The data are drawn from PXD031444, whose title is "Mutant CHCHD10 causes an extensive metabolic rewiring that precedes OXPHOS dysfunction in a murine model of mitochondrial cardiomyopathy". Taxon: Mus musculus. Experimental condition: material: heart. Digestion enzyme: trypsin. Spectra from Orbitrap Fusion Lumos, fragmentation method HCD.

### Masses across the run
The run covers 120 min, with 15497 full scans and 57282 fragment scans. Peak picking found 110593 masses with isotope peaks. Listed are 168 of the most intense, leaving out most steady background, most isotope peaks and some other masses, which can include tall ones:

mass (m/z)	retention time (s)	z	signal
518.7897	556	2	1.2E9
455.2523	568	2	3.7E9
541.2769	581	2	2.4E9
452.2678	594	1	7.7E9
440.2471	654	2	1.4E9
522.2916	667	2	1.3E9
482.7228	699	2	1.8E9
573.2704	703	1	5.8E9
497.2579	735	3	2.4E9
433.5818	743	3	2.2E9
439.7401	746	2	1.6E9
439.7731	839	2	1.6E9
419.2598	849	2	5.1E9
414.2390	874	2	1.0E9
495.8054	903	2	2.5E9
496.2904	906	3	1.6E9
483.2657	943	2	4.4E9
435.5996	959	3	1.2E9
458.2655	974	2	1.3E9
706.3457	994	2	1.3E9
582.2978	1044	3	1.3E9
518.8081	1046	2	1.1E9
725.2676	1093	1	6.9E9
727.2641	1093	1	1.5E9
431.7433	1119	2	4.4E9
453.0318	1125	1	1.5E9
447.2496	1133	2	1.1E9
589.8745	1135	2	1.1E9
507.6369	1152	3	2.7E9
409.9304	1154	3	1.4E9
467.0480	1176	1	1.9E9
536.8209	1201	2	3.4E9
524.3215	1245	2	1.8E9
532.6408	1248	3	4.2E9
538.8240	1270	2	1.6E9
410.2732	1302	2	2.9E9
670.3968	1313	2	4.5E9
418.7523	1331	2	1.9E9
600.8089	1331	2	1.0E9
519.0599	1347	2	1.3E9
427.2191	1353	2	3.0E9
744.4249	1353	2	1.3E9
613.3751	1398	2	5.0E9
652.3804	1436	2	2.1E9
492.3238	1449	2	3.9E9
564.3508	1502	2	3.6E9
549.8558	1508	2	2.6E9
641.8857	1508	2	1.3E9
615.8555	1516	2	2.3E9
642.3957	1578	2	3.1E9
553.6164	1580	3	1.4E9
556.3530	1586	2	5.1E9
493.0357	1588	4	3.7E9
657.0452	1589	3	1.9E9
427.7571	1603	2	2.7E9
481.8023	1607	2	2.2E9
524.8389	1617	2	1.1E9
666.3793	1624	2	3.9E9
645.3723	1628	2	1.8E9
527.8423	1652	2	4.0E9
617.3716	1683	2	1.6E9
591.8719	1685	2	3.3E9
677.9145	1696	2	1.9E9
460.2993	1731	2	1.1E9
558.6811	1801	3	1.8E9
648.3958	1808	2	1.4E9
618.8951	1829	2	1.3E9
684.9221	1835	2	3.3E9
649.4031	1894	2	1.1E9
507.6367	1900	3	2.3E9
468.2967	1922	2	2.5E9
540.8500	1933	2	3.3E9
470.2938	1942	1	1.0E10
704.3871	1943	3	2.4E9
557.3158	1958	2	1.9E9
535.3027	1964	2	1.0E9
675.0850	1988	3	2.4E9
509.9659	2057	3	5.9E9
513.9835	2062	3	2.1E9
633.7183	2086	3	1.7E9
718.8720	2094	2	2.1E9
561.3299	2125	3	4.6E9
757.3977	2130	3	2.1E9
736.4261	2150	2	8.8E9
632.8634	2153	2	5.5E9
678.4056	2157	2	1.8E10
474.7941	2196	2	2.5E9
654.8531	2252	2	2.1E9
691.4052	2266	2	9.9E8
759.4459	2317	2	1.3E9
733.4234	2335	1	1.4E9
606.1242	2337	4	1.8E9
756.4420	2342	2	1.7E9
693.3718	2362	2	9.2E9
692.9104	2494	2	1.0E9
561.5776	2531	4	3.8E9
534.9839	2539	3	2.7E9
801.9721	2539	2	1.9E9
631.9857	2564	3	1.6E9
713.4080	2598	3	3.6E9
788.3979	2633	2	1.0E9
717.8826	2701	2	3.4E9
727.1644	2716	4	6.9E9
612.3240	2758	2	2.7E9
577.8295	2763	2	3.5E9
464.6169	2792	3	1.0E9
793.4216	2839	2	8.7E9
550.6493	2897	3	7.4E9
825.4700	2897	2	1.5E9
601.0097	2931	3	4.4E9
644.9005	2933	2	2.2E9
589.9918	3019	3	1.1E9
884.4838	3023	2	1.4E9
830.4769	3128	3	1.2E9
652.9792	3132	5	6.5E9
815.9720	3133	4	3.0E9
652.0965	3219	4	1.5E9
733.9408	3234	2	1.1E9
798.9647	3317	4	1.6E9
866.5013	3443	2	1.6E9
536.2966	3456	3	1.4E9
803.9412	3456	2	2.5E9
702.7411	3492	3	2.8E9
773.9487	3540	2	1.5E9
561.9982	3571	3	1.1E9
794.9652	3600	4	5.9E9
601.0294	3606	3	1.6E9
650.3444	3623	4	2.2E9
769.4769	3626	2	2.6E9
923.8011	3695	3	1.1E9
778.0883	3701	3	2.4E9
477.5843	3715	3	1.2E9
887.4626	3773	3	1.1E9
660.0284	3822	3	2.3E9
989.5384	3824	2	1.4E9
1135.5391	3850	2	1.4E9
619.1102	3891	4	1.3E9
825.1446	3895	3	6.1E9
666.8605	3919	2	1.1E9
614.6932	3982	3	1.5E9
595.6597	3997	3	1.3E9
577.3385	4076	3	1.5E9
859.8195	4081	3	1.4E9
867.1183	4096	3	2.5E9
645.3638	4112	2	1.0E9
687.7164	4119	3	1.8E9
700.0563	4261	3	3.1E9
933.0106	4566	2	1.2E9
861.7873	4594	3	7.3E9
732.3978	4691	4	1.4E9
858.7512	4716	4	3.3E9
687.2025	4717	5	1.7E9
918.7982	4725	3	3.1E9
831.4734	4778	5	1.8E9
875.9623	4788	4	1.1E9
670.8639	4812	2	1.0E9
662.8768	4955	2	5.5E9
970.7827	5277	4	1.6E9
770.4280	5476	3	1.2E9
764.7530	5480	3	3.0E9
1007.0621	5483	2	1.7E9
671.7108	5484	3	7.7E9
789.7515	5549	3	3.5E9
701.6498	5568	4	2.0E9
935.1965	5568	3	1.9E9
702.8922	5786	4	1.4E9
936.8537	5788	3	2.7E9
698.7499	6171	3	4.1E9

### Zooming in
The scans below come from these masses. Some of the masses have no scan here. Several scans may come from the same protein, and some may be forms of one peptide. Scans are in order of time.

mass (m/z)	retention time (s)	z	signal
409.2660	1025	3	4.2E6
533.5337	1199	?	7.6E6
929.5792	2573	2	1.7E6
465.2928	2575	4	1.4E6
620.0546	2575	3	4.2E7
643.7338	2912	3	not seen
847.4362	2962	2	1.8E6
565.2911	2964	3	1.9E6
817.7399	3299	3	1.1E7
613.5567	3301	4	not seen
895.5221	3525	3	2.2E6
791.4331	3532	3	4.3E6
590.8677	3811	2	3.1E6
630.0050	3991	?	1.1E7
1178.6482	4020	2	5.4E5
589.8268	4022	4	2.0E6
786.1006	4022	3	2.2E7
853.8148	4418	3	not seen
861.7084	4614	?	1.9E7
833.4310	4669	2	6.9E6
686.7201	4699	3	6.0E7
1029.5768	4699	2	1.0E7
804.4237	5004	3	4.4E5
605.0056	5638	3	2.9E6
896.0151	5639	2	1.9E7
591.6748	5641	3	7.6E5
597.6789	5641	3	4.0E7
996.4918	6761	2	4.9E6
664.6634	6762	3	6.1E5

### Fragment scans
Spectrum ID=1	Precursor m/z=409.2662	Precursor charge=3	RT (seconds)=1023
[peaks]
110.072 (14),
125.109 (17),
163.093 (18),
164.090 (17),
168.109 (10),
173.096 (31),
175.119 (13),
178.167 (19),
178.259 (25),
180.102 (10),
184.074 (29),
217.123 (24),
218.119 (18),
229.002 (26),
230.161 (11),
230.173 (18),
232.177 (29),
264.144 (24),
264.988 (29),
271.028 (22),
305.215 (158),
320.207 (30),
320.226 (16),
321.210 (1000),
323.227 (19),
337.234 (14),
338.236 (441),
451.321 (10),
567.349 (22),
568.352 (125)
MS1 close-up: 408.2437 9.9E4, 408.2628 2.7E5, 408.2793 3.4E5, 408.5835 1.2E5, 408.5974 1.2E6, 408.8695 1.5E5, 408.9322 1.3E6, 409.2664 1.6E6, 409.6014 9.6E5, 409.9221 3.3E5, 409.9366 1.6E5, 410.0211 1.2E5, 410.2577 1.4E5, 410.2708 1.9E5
Best match: no confident match

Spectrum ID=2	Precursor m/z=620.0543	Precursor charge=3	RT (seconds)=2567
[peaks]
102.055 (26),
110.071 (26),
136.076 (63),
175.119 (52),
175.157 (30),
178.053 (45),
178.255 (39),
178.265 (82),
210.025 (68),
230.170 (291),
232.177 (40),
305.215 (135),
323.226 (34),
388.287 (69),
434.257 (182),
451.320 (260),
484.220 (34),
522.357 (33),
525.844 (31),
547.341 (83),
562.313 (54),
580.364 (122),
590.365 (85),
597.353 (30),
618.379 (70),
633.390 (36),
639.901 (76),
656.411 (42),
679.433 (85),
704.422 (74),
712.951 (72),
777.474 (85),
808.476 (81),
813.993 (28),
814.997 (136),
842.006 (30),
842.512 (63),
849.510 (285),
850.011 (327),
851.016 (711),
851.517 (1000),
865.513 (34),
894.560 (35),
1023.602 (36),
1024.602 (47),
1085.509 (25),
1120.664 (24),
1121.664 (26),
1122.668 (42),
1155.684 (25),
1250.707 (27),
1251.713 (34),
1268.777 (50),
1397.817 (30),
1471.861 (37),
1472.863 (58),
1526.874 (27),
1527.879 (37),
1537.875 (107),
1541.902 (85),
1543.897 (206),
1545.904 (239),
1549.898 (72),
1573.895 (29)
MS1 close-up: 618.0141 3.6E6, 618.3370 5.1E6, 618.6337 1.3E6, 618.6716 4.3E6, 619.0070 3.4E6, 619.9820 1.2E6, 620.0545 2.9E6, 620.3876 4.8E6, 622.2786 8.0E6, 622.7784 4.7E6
Best match: [TMTpro]-ELAK[TMTpro]EVEK[TMTpro] - 0.99
Fragment ions:
102.055,imm(E)
305.215,intact tag
434.257,b1
451.320,y1
525.844,b4++
547.341,b2
580.364,y2
590.365,b5++
618.379,b3
639.901,b6++
656.411,y6++
679.433,y3
704.422,b7++
712.951,y7++
808.476,y4

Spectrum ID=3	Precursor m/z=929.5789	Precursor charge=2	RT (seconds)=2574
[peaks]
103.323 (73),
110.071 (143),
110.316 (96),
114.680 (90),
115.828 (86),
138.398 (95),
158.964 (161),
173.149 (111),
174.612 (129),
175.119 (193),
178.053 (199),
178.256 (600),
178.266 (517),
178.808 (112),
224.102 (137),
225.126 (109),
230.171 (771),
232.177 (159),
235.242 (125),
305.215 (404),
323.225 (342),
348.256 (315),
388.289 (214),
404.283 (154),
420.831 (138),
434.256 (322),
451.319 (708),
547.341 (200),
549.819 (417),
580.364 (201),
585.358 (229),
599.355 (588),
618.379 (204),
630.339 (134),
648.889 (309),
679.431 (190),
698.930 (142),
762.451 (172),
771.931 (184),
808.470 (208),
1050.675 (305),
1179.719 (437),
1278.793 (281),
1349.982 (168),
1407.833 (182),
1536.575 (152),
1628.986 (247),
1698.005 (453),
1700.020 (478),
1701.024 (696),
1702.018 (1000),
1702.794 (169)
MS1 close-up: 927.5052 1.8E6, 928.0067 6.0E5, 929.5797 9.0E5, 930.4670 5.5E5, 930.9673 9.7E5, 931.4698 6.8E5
Same neutral mass as scan 2, at another charge and at about the same time. The peaks in common include that scan's b1, b2, b3, y1, y2, y3 and y4.
Best match: [TMTpro]-ELAK[TMTpro]EVEK[TMTpro] - 0.99
Fragment ions:
305.215,intact tag
434.256,b1
451.319,y1
547.341,b2
580.364,y2
618.379,b3
679.431,y3
808.470,y4
1050.675,b4
1179.719,b5
1278.793,b6
1407.833,b7

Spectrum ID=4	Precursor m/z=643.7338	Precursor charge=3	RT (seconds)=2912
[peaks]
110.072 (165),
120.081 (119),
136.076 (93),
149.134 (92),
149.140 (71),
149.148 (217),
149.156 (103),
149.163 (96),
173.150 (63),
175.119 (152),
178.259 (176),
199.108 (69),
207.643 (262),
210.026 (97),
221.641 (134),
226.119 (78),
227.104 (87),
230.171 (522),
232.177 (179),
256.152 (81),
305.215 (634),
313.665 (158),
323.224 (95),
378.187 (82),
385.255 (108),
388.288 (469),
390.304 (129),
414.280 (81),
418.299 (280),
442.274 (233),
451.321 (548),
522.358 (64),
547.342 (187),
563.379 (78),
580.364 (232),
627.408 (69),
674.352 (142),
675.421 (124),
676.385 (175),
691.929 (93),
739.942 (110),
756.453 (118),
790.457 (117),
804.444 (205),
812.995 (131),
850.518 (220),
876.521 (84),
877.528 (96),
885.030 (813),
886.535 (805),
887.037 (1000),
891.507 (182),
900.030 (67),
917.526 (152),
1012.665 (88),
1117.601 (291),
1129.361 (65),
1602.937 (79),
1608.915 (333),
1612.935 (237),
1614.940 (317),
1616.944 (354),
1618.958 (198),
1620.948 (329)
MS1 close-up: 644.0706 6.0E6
Best match: [TMTpro]-LEEQLK[TMTpro]EK[TMTpro] - 0.99
Fragment ions:
305.215,intact tag
390.304,a1
418.299,b1
451.321,y1
547.342,b2
563.379,y4++
580.364,y2
627.408,y5++
675.421,b6++
676.385,b3
691.929,y6++
739.942,b7++
756.453,y7++
804.444,b4
917.526,b5
1012.665,y3

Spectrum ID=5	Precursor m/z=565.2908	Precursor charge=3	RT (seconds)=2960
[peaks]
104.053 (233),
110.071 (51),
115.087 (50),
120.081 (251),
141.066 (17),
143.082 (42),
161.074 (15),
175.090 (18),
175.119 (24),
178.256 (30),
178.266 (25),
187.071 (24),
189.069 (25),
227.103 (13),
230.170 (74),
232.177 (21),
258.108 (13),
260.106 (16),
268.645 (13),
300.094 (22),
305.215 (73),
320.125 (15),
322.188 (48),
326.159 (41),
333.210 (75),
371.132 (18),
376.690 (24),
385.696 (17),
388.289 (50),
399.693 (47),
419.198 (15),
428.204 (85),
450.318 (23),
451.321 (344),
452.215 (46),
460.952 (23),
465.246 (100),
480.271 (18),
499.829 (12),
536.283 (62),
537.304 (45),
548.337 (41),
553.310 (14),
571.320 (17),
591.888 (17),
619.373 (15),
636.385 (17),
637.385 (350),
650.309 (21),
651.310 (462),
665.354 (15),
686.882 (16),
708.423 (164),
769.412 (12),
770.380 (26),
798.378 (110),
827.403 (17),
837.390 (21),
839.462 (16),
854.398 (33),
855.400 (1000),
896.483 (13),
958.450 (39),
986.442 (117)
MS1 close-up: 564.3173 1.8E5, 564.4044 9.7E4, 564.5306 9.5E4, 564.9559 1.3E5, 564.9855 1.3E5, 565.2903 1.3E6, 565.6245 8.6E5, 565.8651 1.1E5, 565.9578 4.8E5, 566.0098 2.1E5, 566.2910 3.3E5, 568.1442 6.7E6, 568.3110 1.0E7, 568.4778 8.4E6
Best match: [TMTpro]-C[Carbamidomethyl]ADFGMAADK[TMTpro] - 0.99
Fragment ions:
104.053,imm(M)
115.087,int AA-CO
120.081,imm(F)
143.082,int AA
161.074,int GM-CO
187.071,int AD
189.069,int GM
258.108,int AAD
260.106,int GMA
305.215,intact tag
320.125,int DFG
451.321,y1
465.246,b1
536.283,b2
548.337,y2-H2O
619.373,y3-H2O
637.385,y3
651.310,b3
708.423,y4
770.380,a4
798.378,b4
827.403,a5
837.390,b5-H2O
839.462,y5
855.400,b5
896.483,y6
958.450,a6
986.442,b6

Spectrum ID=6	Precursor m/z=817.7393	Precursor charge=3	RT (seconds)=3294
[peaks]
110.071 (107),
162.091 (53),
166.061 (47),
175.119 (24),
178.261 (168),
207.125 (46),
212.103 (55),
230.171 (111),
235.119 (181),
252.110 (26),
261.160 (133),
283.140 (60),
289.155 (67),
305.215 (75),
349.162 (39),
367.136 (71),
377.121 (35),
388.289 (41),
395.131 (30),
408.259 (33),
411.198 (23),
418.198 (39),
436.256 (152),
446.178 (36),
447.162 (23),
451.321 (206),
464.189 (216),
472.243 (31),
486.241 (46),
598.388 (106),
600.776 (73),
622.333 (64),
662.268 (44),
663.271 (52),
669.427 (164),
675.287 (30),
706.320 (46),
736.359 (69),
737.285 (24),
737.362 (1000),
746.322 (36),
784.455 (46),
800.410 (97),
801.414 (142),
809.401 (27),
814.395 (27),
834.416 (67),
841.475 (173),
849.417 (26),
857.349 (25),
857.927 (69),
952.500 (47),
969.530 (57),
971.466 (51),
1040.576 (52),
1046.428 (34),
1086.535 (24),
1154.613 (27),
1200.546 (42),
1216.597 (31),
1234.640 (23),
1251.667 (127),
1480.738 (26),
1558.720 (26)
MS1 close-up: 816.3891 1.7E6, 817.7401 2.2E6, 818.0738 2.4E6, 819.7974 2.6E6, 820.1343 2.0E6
Best match: [TMTpro]-MWDPHNDPNAQGDAFK[TMTpro] - 0.99
Fragment ions:
110.071,imm(H)
207.125,int PH-CO
212.103,int PN
235.119,int PH
252.110,int HN
283.140,int PNA
305.215,intact tag
349.162,int PHN
367.136,int HND
408.259,a1
411.198,int PNAQ
436.256,b1
451.321,y1
464.189,int DPHN
486.241,b5++
598.388,y2
600.776,b7++
622.333,b2
669.427,y3
675.287,int PHNDPN
706.320,b9++
737.362,b3
784.455,y4
809.401,y12++
834.416,b4
841.475,y5
849.417,y13-NH3++
857.927,y13++
952.500,y6-NH3
969.530,y6
971.466,b5
1040.576,y7
1154.613,y8
1200.546,b7
1234.640,y9-NH3
1251.667,y9
1480.738,y11

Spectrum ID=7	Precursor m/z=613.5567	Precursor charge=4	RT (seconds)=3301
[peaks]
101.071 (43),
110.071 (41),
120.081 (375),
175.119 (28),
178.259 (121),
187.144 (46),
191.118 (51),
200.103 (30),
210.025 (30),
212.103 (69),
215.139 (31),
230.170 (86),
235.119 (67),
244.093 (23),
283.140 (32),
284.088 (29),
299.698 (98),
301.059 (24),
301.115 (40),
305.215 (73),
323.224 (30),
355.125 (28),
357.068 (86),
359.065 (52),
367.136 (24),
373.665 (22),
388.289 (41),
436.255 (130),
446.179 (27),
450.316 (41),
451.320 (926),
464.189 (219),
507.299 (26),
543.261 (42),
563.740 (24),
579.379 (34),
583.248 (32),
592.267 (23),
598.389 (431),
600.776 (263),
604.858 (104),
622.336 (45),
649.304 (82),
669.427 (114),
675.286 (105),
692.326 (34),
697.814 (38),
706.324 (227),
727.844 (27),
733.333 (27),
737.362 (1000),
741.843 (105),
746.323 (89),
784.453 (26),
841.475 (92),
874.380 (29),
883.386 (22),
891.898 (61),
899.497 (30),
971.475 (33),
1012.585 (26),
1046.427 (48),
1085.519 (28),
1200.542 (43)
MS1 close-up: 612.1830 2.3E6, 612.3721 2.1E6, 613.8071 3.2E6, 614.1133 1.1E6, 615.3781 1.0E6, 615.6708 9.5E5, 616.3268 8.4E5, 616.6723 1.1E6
The same neutral mass as scan 6, at another charge and at about the same time. Recurring here: scan 6's b7, b7++, b9++, y1, y2, y3, y4 and y5.
Best match: [TMTpro]-MWDPHNDPNAQGDAFK[TMTpro] - 0.99
Fragment ions:
101.071,imm(Q)
110.071,imm(H)
120.081,imm(F)
200.103,int AQ
212.103,int PN
235.119,int PH
244.093,int GDA
283.140,int PNA
299.698,y2++
301.115,int QGD
305.215,intact tag
367.136,int HND
436.255,b1
451.320,y1
464.189,int DPHN
543.261,b6++
583.248,int PNAQGD
592.267,b7-NH3++
598.389,y2
600.776,b7++
622.336,b2
649.304,b8++
669.427,y3
675.286,int PHNDPN
697.814,b9-NH3++
706.324,b9++
733.333,b10-NH3++
737.362,b3
741.843,b10++
784.453,y4
841.475,y5
883.386,b13-NH3++
891.898,b13++
971.475,b5
1085.519,b6
1200.542,b7

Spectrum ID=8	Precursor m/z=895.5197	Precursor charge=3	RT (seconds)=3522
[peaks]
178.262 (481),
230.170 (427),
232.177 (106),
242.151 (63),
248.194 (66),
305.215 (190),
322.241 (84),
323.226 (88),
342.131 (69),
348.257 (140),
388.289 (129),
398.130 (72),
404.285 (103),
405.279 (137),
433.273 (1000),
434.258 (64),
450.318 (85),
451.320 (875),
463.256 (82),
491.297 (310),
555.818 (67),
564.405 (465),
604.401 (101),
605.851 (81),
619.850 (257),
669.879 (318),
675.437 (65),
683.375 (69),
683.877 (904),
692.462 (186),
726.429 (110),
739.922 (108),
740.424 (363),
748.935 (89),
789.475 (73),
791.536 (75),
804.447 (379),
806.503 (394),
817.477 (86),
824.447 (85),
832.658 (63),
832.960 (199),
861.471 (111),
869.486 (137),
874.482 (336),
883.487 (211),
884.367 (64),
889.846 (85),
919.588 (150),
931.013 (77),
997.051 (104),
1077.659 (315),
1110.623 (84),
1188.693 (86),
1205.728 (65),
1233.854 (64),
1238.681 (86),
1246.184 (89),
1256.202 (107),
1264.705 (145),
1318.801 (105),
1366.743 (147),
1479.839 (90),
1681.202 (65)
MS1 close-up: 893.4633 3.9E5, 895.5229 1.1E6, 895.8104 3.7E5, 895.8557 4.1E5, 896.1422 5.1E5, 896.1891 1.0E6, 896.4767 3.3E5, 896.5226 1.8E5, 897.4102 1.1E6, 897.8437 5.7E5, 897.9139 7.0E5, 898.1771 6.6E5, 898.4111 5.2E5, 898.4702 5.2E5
Best match: [TMTpro]-EK[TMTpro]DEQQLQGTINQLK[TMTpro] - 0.99
Fragment ions:
242.151,int QL
305.215,intact tag
434.258,b1
451.320,y1
491.297,b3++
555.818,b4++
564.405,y2
619.850,b5++
675.437,y3-NH3
683.877,b6++
692.462,y3
740.424,b7++
789.475,y4-NH3
804.447,b8++
806.503,y4
824.447,b9-NH3++
832.960,b9++
874.482,b10-H2O++
883.487,b10++
889.846,parent-NH3+++
919.588,y5
931.013,b11-H2O++
997.051,b12++
1077.659,y7
1110.623,b4
1188.693,y8-NH3
1205.728,y8
1238.681,b5
1318.801,y9
1366.743,b6
1479.839,b7

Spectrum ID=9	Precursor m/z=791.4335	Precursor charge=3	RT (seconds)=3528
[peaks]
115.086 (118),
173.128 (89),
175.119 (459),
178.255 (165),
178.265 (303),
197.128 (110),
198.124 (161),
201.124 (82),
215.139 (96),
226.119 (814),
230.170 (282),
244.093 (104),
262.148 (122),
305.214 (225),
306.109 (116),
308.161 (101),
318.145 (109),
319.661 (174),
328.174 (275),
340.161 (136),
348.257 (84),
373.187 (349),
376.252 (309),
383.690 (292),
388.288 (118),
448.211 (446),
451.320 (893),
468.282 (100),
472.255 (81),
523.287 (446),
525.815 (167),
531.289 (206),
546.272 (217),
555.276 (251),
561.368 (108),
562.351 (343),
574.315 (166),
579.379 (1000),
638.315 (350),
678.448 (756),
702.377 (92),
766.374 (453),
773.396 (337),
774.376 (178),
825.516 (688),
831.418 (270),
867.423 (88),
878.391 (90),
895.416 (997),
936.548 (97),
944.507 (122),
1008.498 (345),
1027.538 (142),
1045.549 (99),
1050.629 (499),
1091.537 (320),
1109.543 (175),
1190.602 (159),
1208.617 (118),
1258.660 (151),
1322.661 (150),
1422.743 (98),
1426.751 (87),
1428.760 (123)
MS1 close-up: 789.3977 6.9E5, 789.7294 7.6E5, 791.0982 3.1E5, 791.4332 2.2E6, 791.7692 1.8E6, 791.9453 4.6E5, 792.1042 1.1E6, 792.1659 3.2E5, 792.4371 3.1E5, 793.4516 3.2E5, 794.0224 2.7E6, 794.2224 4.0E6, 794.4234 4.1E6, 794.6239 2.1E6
Best match: [TMTpro]-AM[Oxidation]DQEITVNPQFVQK[TMTpro] - 0.99
Fragment ions:
173.128,int TV-CO
197.128,int IT-H2O
198.124,int PQ-CO
201.124,int TV
215.139,int IT
226.119,int PQ
244.093,int DQ
305.214,intact tag
340.161,int NPQ
348.257,a1
373.187,int PQF
376.252,b1
451.320,y1
472.255,int PQFV
523.287,b2
525.815,y6++
561.368,y2-H2O
562.351,y2-NH3
574.315,b3-CH4SO
579.379,y2
638.315,b3
678.448,y3
702.377,b4-CH4SO
766.374,b4
825.516,y4
831.418,b5-CH4SO
867.423,a5
878.391,b5-NH3
895.416,b5
936.548,y5-NH3
944.507,b6-CH4SO
1008.498,b6
1045.549,b7-CH4SO
1050.629,y6
1091.537,b7-H2O
1109.543,b7
1190.602,b8-H2O
1208.617,b8
1258.660,b9-CH4SO
1322.661,b9

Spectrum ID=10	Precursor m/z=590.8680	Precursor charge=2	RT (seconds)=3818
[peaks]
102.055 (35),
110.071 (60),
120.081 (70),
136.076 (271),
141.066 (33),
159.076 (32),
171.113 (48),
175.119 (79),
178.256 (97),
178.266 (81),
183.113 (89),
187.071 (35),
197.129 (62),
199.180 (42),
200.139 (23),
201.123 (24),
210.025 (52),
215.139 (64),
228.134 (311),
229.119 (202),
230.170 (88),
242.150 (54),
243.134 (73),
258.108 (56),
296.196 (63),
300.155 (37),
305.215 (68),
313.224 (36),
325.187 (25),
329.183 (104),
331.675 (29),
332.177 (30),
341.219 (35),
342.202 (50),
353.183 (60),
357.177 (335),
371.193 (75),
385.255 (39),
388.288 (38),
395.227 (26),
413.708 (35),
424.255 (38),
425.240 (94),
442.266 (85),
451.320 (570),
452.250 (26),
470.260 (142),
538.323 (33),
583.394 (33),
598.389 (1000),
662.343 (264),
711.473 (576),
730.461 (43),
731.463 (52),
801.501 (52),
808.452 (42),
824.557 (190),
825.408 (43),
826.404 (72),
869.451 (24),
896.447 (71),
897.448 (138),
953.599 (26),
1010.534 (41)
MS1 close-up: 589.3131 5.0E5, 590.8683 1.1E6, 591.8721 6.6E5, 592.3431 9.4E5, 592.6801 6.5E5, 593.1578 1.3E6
Best match: GAVEIIFK[TMTpro] - 0.98
Fragment ions:
102.055,imm(E)
120.081,imm(F)
171.113,int AV
200.139,a3
201.123,int VE-CO
215.139,int EI-CO
228.134,b3
229.119,int VE
243.134,int EI
300.155,int AVE
305.215,intact tag
329.183,a4
342.202,int VEI
357.177,b4
442.266,a5
451.320,y1
452.250,b5-H2O
470.260,b5
598.389,y2
711.473,y3
824.557,y4
953.599,y5

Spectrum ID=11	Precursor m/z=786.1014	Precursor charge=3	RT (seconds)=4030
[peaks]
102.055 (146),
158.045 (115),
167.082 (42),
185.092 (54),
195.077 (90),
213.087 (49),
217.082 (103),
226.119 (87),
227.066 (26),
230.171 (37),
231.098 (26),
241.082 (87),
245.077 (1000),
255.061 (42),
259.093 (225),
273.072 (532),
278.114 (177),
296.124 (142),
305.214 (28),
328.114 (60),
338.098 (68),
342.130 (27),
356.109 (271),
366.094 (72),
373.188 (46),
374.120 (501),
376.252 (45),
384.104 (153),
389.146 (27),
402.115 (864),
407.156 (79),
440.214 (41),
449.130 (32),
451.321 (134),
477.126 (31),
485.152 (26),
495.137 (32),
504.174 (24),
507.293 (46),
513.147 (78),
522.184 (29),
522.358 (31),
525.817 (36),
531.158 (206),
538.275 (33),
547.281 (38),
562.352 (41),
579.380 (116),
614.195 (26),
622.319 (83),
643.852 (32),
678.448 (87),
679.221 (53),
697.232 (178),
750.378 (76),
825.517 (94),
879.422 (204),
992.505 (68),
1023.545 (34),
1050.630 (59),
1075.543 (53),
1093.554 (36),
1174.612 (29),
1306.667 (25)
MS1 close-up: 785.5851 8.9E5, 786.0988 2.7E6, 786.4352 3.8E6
Compared with scan 9, this peptide measures about 16.00 Da lighter. The peaks in common include that scan's b1, y1, y2, y3, y4, y6 and y6++. Shifted by that mass: scan 9's b2 to 507.293, b3 to 622.319, b4 to 750.378, b5 to 879.422, b6 to 992.505.
Best match: [TMTpro]-AMDQEITVNPQFVQK[TMTpro] - 0.99
Fragment ions:
102.055,imm(E)
305.214,intact tag
376.252,b1
451.321,y1
507.293,b2
525.817,y6++
562.352,y2-NH3
579.380,y2
622.319,b3
678.448,y3
750.378,b4
825.517,y4
879.422,b5
992.505,b6
1050.630,y6
1075.543,b7-H2O
1093.554,b7
1174.612,b8-H2O
1306.667,b9

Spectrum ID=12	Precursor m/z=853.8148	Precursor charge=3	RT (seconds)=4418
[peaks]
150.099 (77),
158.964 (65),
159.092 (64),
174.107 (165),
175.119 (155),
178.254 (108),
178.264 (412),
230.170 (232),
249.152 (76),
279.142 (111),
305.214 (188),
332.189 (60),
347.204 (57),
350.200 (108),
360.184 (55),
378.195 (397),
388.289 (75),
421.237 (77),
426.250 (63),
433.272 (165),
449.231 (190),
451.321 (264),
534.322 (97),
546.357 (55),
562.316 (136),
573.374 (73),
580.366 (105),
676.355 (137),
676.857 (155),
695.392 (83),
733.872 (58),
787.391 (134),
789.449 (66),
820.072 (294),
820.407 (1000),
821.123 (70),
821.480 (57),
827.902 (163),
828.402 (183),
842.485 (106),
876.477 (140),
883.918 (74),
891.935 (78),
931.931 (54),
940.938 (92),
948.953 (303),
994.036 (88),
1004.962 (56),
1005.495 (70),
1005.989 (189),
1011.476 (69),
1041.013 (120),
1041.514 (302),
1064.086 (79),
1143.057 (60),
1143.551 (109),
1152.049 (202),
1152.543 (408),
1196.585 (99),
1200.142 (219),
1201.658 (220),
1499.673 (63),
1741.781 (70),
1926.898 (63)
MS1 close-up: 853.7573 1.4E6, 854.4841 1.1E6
Best match: [TMTpro]-QLQSDLYGK[TMTpro]ESELLATR - 0.90
Fragment ions:
174.107,y3++
175.119,y1
305.214,intact tag
347.204,y3
433.272,b1
546.357,b2
573.374,y5
789.449,y7
821.480,b9++
842.485,y12++
876.477,b5
994.036,b12++
1064.086,y16++

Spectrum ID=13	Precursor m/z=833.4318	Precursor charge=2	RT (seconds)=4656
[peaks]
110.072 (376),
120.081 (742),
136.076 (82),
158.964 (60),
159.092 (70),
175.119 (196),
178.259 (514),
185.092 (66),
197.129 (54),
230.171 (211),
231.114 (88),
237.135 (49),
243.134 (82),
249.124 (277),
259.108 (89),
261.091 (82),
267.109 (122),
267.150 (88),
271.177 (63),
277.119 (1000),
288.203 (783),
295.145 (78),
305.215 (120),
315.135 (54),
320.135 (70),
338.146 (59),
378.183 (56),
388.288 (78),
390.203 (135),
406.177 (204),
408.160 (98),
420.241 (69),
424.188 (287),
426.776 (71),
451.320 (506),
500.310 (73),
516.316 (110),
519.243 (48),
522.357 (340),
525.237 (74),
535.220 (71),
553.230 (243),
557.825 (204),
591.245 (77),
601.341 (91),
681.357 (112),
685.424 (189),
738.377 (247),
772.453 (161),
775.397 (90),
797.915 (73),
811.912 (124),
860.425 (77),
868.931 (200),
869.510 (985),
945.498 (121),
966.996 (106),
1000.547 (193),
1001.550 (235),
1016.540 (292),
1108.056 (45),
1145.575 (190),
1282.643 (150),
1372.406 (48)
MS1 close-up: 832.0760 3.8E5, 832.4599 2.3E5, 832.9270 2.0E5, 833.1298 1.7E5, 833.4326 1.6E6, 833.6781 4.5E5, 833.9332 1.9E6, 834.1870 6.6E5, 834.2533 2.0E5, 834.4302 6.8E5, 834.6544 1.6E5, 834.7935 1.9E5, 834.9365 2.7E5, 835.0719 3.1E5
Best match: EFFEIMPSYAK[TMTpro] - 0.99
Fragment ions:
120.081,imm(F)
136.076,imm(Y)
185.092,int PS
243.134,int EI
249.124,a2
259.108,b2-H2O
267.150,int FF-CO
277.119,b2
295.145,int FF
305.215,intact tag
390.203,int FEI
406.177,b3-H2O
424.188,b3
451.320,y1
522.357,y2
525.237,a4
535.220,b4-H2O
553.230,b4
685.424,y3
772.453,y4
869.510,y5
1000.547,y6
1001.550,y6 M+1

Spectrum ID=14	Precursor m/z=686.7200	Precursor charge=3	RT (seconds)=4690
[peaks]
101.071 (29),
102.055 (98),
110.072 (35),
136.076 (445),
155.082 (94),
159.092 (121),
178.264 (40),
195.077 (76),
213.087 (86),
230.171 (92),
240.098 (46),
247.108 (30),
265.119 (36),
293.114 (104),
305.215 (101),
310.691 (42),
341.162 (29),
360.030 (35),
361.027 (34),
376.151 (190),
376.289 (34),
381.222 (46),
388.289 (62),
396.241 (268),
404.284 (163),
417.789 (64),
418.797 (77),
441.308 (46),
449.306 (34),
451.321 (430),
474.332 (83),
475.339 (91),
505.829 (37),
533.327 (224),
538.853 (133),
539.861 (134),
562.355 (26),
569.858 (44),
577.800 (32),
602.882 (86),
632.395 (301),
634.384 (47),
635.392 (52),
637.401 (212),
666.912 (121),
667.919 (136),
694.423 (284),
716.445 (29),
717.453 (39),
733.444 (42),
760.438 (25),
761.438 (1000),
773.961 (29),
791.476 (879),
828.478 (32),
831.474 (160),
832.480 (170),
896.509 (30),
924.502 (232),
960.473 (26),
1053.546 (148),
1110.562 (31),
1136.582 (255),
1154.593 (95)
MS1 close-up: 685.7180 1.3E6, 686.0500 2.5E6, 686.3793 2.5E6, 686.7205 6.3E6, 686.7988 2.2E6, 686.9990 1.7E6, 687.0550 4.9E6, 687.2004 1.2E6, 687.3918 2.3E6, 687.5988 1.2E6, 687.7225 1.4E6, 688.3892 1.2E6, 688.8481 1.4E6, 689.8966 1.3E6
Best match: [TMTpro]-VEVEYETLPGWK[TMTpro] - 0.99
Fragment ions:
102.055,imm(E)
136.076,imm(Y)
155.082,int PG
159.092,imm(W)
265.119,int EY-CO
293.114,int EY
305.215,intact tag
310.691,y2-NH3++
341.162,int PGW
376.289,a1
396.241,y4++
404.284,b1
451.321,y1
533.327,b2
632.395,b3
637.401,y2
694.423,y3
733.444,a4
761.438,b4
791.476,y4
896.509,a5
924.502,b5
1053.546,b6
1136.582,b7-H2O
1154.593,b7

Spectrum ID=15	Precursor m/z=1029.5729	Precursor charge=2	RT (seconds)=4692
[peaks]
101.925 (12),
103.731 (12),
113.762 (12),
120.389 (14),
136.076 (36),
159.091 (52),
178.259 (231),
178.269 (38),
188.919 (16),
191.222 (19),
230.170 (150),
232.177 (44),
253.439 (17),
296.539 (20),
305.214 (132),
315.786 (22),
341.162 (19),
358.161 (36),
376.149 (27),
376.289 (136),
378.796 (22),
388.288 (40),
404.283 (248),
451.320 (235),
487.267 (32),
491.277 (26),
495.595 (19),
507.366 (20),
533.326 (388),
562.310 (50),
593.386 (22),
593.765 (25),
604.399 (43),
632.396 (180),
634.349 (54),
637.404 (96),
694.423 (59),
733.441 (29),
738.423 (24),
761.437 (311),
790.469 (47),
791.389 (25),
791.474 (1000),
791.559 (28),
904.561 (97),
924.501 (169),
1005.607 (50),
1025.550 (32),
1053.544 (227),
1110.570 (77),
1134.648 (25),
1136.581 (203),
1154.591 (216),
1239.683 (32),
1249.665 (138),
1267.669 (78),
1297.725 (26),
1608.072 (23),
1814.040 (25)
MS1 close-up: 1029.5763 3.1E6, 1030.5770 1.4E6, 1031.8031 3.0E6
The same neutral mass as scan 14, in a different charge state and at about the same time. The peaks in common include that scan's b4, b5, b6, b7, y1, y2, y3 and y4.
Best match: [TMTpro]-VEVEYETLPGWK[TMTpro] - 0.99
Fragment ions:
136.076,imm(Y)
159.091,imm(W)
305.214,intact tag
341.162,int PGW
358.161,int EVE
376.289,a1
404.283,b1
451.320,y1
533.326,b2
604.399,a3
632.396,b3
637.404,y2
694.423,y3
733.441,a4
761.437,b4
791.474,y4
904.561,y5
924.501,b5
1005.607,y6
1025.550,a6
1053.544,b6
1134.648,y7
1136.581,b7-H2O
1154.591,b7
1239.683,a8
1249.665,b8-H2O
1267.669,b8
1297.725,y8

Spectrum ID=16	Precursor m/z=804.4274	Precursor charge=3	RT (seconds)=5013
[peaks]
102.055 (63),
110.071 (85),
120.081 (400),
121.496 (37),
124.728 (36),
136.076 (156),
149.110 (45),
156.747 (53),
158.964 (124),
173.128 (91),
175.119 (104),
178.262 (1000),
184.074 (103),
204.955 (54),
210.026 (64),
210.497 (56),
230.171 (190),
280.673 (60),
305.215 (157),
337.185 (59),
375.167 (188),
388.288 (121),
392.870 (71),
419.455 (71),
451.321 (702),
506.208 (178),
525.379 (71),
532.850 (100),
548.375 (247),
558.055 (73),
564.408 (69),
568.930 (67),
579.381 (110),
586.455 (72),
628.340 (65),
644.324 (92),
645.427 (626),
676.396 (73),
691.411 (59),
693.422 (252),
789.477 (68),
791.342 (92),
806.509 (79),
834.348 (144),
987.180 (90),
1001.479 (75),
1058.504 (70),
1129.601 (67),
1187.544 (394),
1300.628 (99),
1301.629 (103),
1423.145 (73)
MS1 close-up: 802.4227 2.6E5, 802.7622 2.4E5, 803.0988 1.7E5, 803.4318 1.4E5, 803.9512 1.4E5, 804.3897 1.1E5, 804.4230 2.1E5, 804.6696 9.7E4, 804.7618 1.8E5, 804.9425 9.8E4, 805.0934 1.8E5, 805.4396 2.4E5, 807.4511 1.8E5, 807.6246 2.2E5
Best match: YVLHMIEDGEIFASINQK[TMTpro] - 0.99
Fragment ions:
102.055,imm(E)
110.071,imm(H)
120.081,imm(F)
136.076,imm(Y)
305.215,intact tag
451.321,y1
579.381,y2
644.324,b5
676.396,y3-NH3
693.422,y3
789.477,y4-NH3
806.509,y4
1001.479,b8
1058.504,b9
1187.544,b10
1300.628,b11
1301.629,b11 M+1

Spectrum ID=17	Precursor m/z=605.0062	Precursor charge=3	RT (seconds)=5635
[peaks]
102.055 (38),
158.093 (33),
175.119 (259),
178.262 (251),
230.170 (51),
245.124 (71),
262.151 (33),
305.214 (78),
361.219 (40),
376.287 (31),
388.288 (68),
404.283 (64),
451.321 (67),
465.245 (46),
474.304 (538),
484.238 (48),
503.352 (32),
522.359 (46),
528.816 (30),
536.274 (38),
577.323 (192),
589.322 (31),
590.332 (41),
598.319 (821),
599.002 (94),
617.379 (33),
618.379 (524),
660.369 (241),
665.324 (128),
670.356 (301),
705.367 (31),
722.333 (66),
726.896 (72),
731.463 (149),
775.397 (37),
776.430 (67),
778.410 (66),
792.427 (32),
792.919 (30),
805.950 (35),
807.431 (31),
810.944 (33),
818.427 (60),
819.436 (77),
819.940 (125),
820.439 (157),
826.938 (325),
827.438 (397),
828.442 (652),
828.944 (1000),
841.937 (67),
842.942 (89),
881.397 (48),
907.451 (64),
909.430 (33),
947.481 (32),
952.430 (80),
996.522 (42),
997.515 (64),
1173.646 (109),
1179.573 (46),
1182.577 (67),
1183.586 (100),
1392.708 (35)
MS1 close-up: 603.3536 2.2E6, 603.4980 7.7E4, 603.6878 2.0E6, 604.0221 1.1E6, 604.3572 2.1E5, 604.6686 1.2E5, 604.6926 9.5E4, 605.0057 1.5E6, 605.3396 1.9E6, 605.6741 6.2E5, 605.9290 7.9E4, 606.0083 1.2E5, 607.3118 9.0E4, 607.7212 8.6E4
Best match: none found

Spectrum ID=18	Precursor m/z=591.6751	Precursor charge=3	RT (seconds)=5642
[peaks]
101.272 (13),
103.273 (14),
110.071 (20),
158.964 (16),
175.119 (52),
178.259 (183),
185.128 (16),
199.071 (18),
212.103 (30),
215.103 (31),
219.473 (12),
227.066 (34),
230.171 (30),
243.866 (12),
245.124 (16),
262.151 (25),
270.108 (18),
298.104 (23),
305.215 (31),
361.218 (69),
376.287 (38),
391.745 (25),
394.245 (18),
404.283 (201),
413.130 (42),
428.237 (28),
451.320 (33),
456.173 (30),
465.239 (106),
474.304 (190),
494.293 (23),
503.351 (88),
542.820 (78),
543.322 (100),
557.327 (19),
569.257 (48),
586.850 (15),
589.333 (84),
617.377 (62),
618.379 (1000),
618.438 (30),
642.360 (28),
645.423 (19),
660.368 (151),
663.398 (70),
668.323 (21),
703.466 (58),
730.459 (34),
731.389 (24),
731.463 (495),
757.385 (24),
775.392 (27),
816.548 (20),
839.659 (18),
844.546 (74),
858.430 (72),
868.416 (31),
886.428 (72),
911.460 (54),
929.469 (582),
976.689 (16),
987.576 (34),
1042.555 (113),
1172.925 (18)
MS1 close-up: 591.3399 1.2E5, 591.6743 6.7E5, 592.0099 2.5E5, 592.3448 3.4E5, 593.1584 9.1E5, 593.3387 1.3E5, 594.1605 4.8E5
Best match: [TMTpro]-VVDLLAT[Dehydrated]DADIVSR - 0.70 or [TMTpro]-VVDLLATD[Dehydrated]ADIVSR - 0.20
The site of the modification is ambiguous.
Fragment ions, assuming the first:
175.119,y1
185.128,int LA
199.071,int T[Dehydrated]D
215.103,int VD
245.124,y2-NH3
262.151,y2
270.108,int AT[Dehydrated]D
305.215,intact tag
361.218,y3
376.287,a1
404.283,b1
465.239,y9++
474.304,y4
503.351,b2
589.333,y5
618.379,b3
642.360,y6-H2O
660.368,y6
703.466,a4
731.463,b4
757.385,y7-H2O
775.392,y7
816.548,a5
844.546,b5
858.430,y8
911.460,y9-H2O
929.469,y9
1042.555,y10

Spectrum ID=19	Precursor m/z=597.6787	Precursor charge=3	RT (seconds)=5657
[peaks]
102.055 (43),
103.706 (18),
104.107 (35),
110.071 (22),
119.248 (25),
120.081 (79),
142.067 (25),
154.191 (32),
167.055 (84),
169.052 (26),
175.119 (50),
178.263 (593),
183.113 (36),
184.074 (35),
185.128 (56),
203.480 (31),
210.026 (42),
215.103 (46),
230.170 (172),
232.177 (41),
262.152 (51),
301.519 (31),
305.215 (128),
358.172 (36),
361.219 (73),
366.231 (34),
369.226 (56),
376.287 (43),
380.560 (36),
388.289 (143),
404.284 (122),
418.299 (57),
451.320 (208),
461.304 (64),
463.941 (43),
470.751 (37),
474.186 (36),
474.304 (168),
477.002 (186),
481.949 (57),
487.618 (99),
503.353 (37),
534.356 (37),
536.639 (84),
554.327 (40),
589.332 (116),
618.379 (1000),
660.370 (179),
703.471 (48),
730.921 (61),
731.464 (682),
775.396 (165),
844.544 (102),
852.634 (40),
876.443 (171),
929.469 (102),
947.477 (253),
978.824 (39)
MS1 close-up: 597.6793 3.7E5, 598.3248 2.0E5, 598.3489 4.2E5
Best match: [TMTpro]-VVDLLATDADIVSR - 0.99
Fragment ions:
175.119,y1
185.128,int LA
215.103,int VD
262.152,y2
305.215,intact tag
361.219,y3
376.287,a1
404.284,b1
474.304,y4
503.353,b2
589.332,y5
618.379,b3
660.370,y6
703.471,a4
731.464,b4
775.396,y7
844.544,b5
876.443,y8
929.469,y9-H2O
947.477,y9

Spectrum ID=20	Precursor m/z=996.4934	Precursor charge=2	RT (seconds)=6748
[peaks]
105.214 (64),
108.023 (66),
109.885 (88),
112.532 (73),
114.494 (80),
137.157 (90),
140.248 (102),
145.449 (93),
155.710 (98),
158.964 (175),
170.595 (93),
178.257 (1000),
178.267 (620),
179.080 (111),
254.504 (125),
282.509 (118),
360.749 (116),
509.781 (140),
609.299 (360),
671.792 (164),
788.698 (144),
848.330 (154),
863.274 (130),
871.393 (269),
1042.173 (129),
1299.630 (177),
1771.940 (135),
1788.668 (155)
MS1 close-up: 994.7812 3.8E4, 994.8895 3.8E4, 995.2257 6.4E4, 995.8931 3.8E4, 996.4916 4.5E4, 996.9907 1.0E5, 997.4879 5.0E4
Best match: [TMTpro]-IC[Carbamidomethyl]DLLSDFDEFSAR - 0.60
Fragment ions:
609.299,y5
871.393,y7
1299.630,y11

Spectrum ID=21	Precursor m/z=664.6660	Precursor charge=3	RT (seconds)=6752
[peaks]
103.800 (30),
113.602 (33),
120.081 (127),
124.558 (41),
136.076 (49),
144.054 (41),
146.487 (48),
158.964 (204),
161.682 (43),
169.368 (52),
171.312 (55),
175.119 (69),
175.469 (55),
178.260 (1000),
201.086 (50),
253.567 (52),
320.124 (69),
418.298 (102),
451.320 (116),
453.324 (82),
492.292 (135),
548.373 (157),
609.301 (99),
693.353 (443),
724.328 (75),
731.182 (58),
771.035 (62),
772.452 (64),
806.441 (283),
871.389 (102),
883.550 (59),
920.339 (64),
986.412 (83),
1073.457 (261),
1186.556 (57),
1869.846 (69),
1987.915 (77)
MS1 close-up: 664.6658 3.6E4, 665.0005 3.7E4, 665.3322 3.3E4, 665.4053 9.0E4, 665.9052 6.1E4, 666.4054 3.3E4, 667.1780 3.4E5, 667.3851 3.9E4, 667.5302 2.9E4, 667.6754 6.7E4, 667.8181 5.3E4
Best match: [TMTpro]-IC[Carbamidomethyl]DLLSDFDEFSAR - 0.99
Fragment ions:
120.081,imm(F)
175.119,y1
418.298,b1
609.301,y5
693.353,b3
724.328,y6
806.441,b4
871.389,y7
986.412,y8
1073.457,y9
1186.556,y10

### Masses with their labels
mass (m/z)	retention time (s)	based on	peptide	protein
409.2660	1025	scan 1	unlabelled	-
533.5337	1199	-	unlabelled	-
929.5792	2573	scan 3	[TMTpro]-ELAK[TMTpro]EVEK[TMTpro]	Hibadh
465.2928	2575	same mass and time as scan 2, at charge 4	[TMTpro]-ELAK[TMTpro]EVEK[TMTpro]	Hibadh
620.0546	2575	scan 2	[TMTpro]-ELAK[TMTpro]EVEK[TMTpro]	Hibadh
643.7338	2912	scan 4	[TMTpro]-LEEQLK[TMTpro]EK[TMTpro]	Eea1
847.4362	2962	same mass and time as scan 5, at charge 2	[TMTpro]-C[Carbamidomethyl]ADFGMAADK[TMTpro]	Pccb
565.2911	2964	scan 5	[TMTpro]-C[Carbamidomethyl]ADFGMAADK[TMTpro]	Pccb
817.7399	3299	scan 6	[TMTpro]-MWDPHNDPNAQGDAFK[TMTpro]	Snrnp70
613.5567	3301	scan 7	[TMTpro]-MWDPHNDPNAQGDAFK[TMTpro]	Snrnp70
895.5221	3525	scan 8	[TMTpro]-EK[TMTpro]DEQQLQGTINQLK[TMTpro]	Eea1
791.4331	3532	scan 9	[TMTpro]-AM[Oxidation]DQEITVNPQFVQK[TMTpro]	Cops3
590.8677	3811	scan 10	GAVEIIFK[TMTpro]	Pccb
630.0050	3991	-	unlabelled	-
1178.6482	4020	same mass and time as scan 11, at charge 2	[TMTpro]-AMDQEITVNPQFVQK[TMTpro]	Cops3
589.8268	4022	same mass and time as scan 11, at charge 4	[TMTpro]-AMDQEITVNPQFVQK[TMTpro]	Cops3
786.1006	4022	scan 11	[TMTpro]-AMDQEITVNPQFVQK[TMTpro]	Cops3
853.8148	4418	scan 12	[TMTpro]-QLQSDLYGK[TMTpro]ESELLATR	Eea1
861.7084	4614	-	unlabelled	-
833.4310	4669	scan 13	EFFEIMPSYAK[TMTpro]	Pccb
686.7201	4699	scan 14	[TMTpro]-VEVEYETLPGWK[TMTpro]	Adss1
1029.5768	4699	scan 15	[TMTpro]-VEVEYETLPGWK[TMTpro]	Adss1
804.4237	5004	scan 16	YVLHMIEDGEIFASINQK[TMTpro]	Cops3
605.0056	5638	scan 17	unlabelled	-
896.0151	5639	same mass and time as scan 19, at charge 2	[TMTpro]-VVDLLATDADIVSR	Adss1
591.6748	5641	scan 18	[TMTpro]-VVDLLAT[Dehydrated]DADIVSR (site uncertain)	Adss1
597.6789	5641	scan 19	[TMTpro]-VVDLLATDADIVSR	Adss1
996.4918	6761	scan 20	[TMTpro]-IC[Carbamidomethyl]DLLSDFDEFSAR (uncertain)	Adss1, if the peptide is right
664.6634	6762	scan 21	[TMTpro]-IC[Carbamidomethyl]DLLSDFDEFSAR	Adss1

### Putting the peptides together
- Scans 4, 8 and 12: 3 peptides of Early endosome antigen 1 (Eea1, Q8BL66). These scans cover residues 465-472, 951-965 and 1030-1046 of its 1411 residues.
- Scans 5, 10 and 13: 3 peptides of Propionyl-CoA carboxylase beta chain, mitochondrial (Pccb, Q99MN9). These scans cover residues 92-101, 330-340 and 469-476 of its 541 residues.
- Scans 9, 11 and 16: 2 peptides of COP9 signalosome complex subunit 3 (Cops3, O88543). These scans cover residues 337-354 and 392-406 of its 423 residues.
- Scans 14, 15, 18, 19 and 21: 3 peptides of Adenylosuccinate synthetase isozyme 1 (Adss1, P28650). These scans cover residues 49-62, 182-195 and 399-410 of its 457 residues. Scan 20 may belong here too.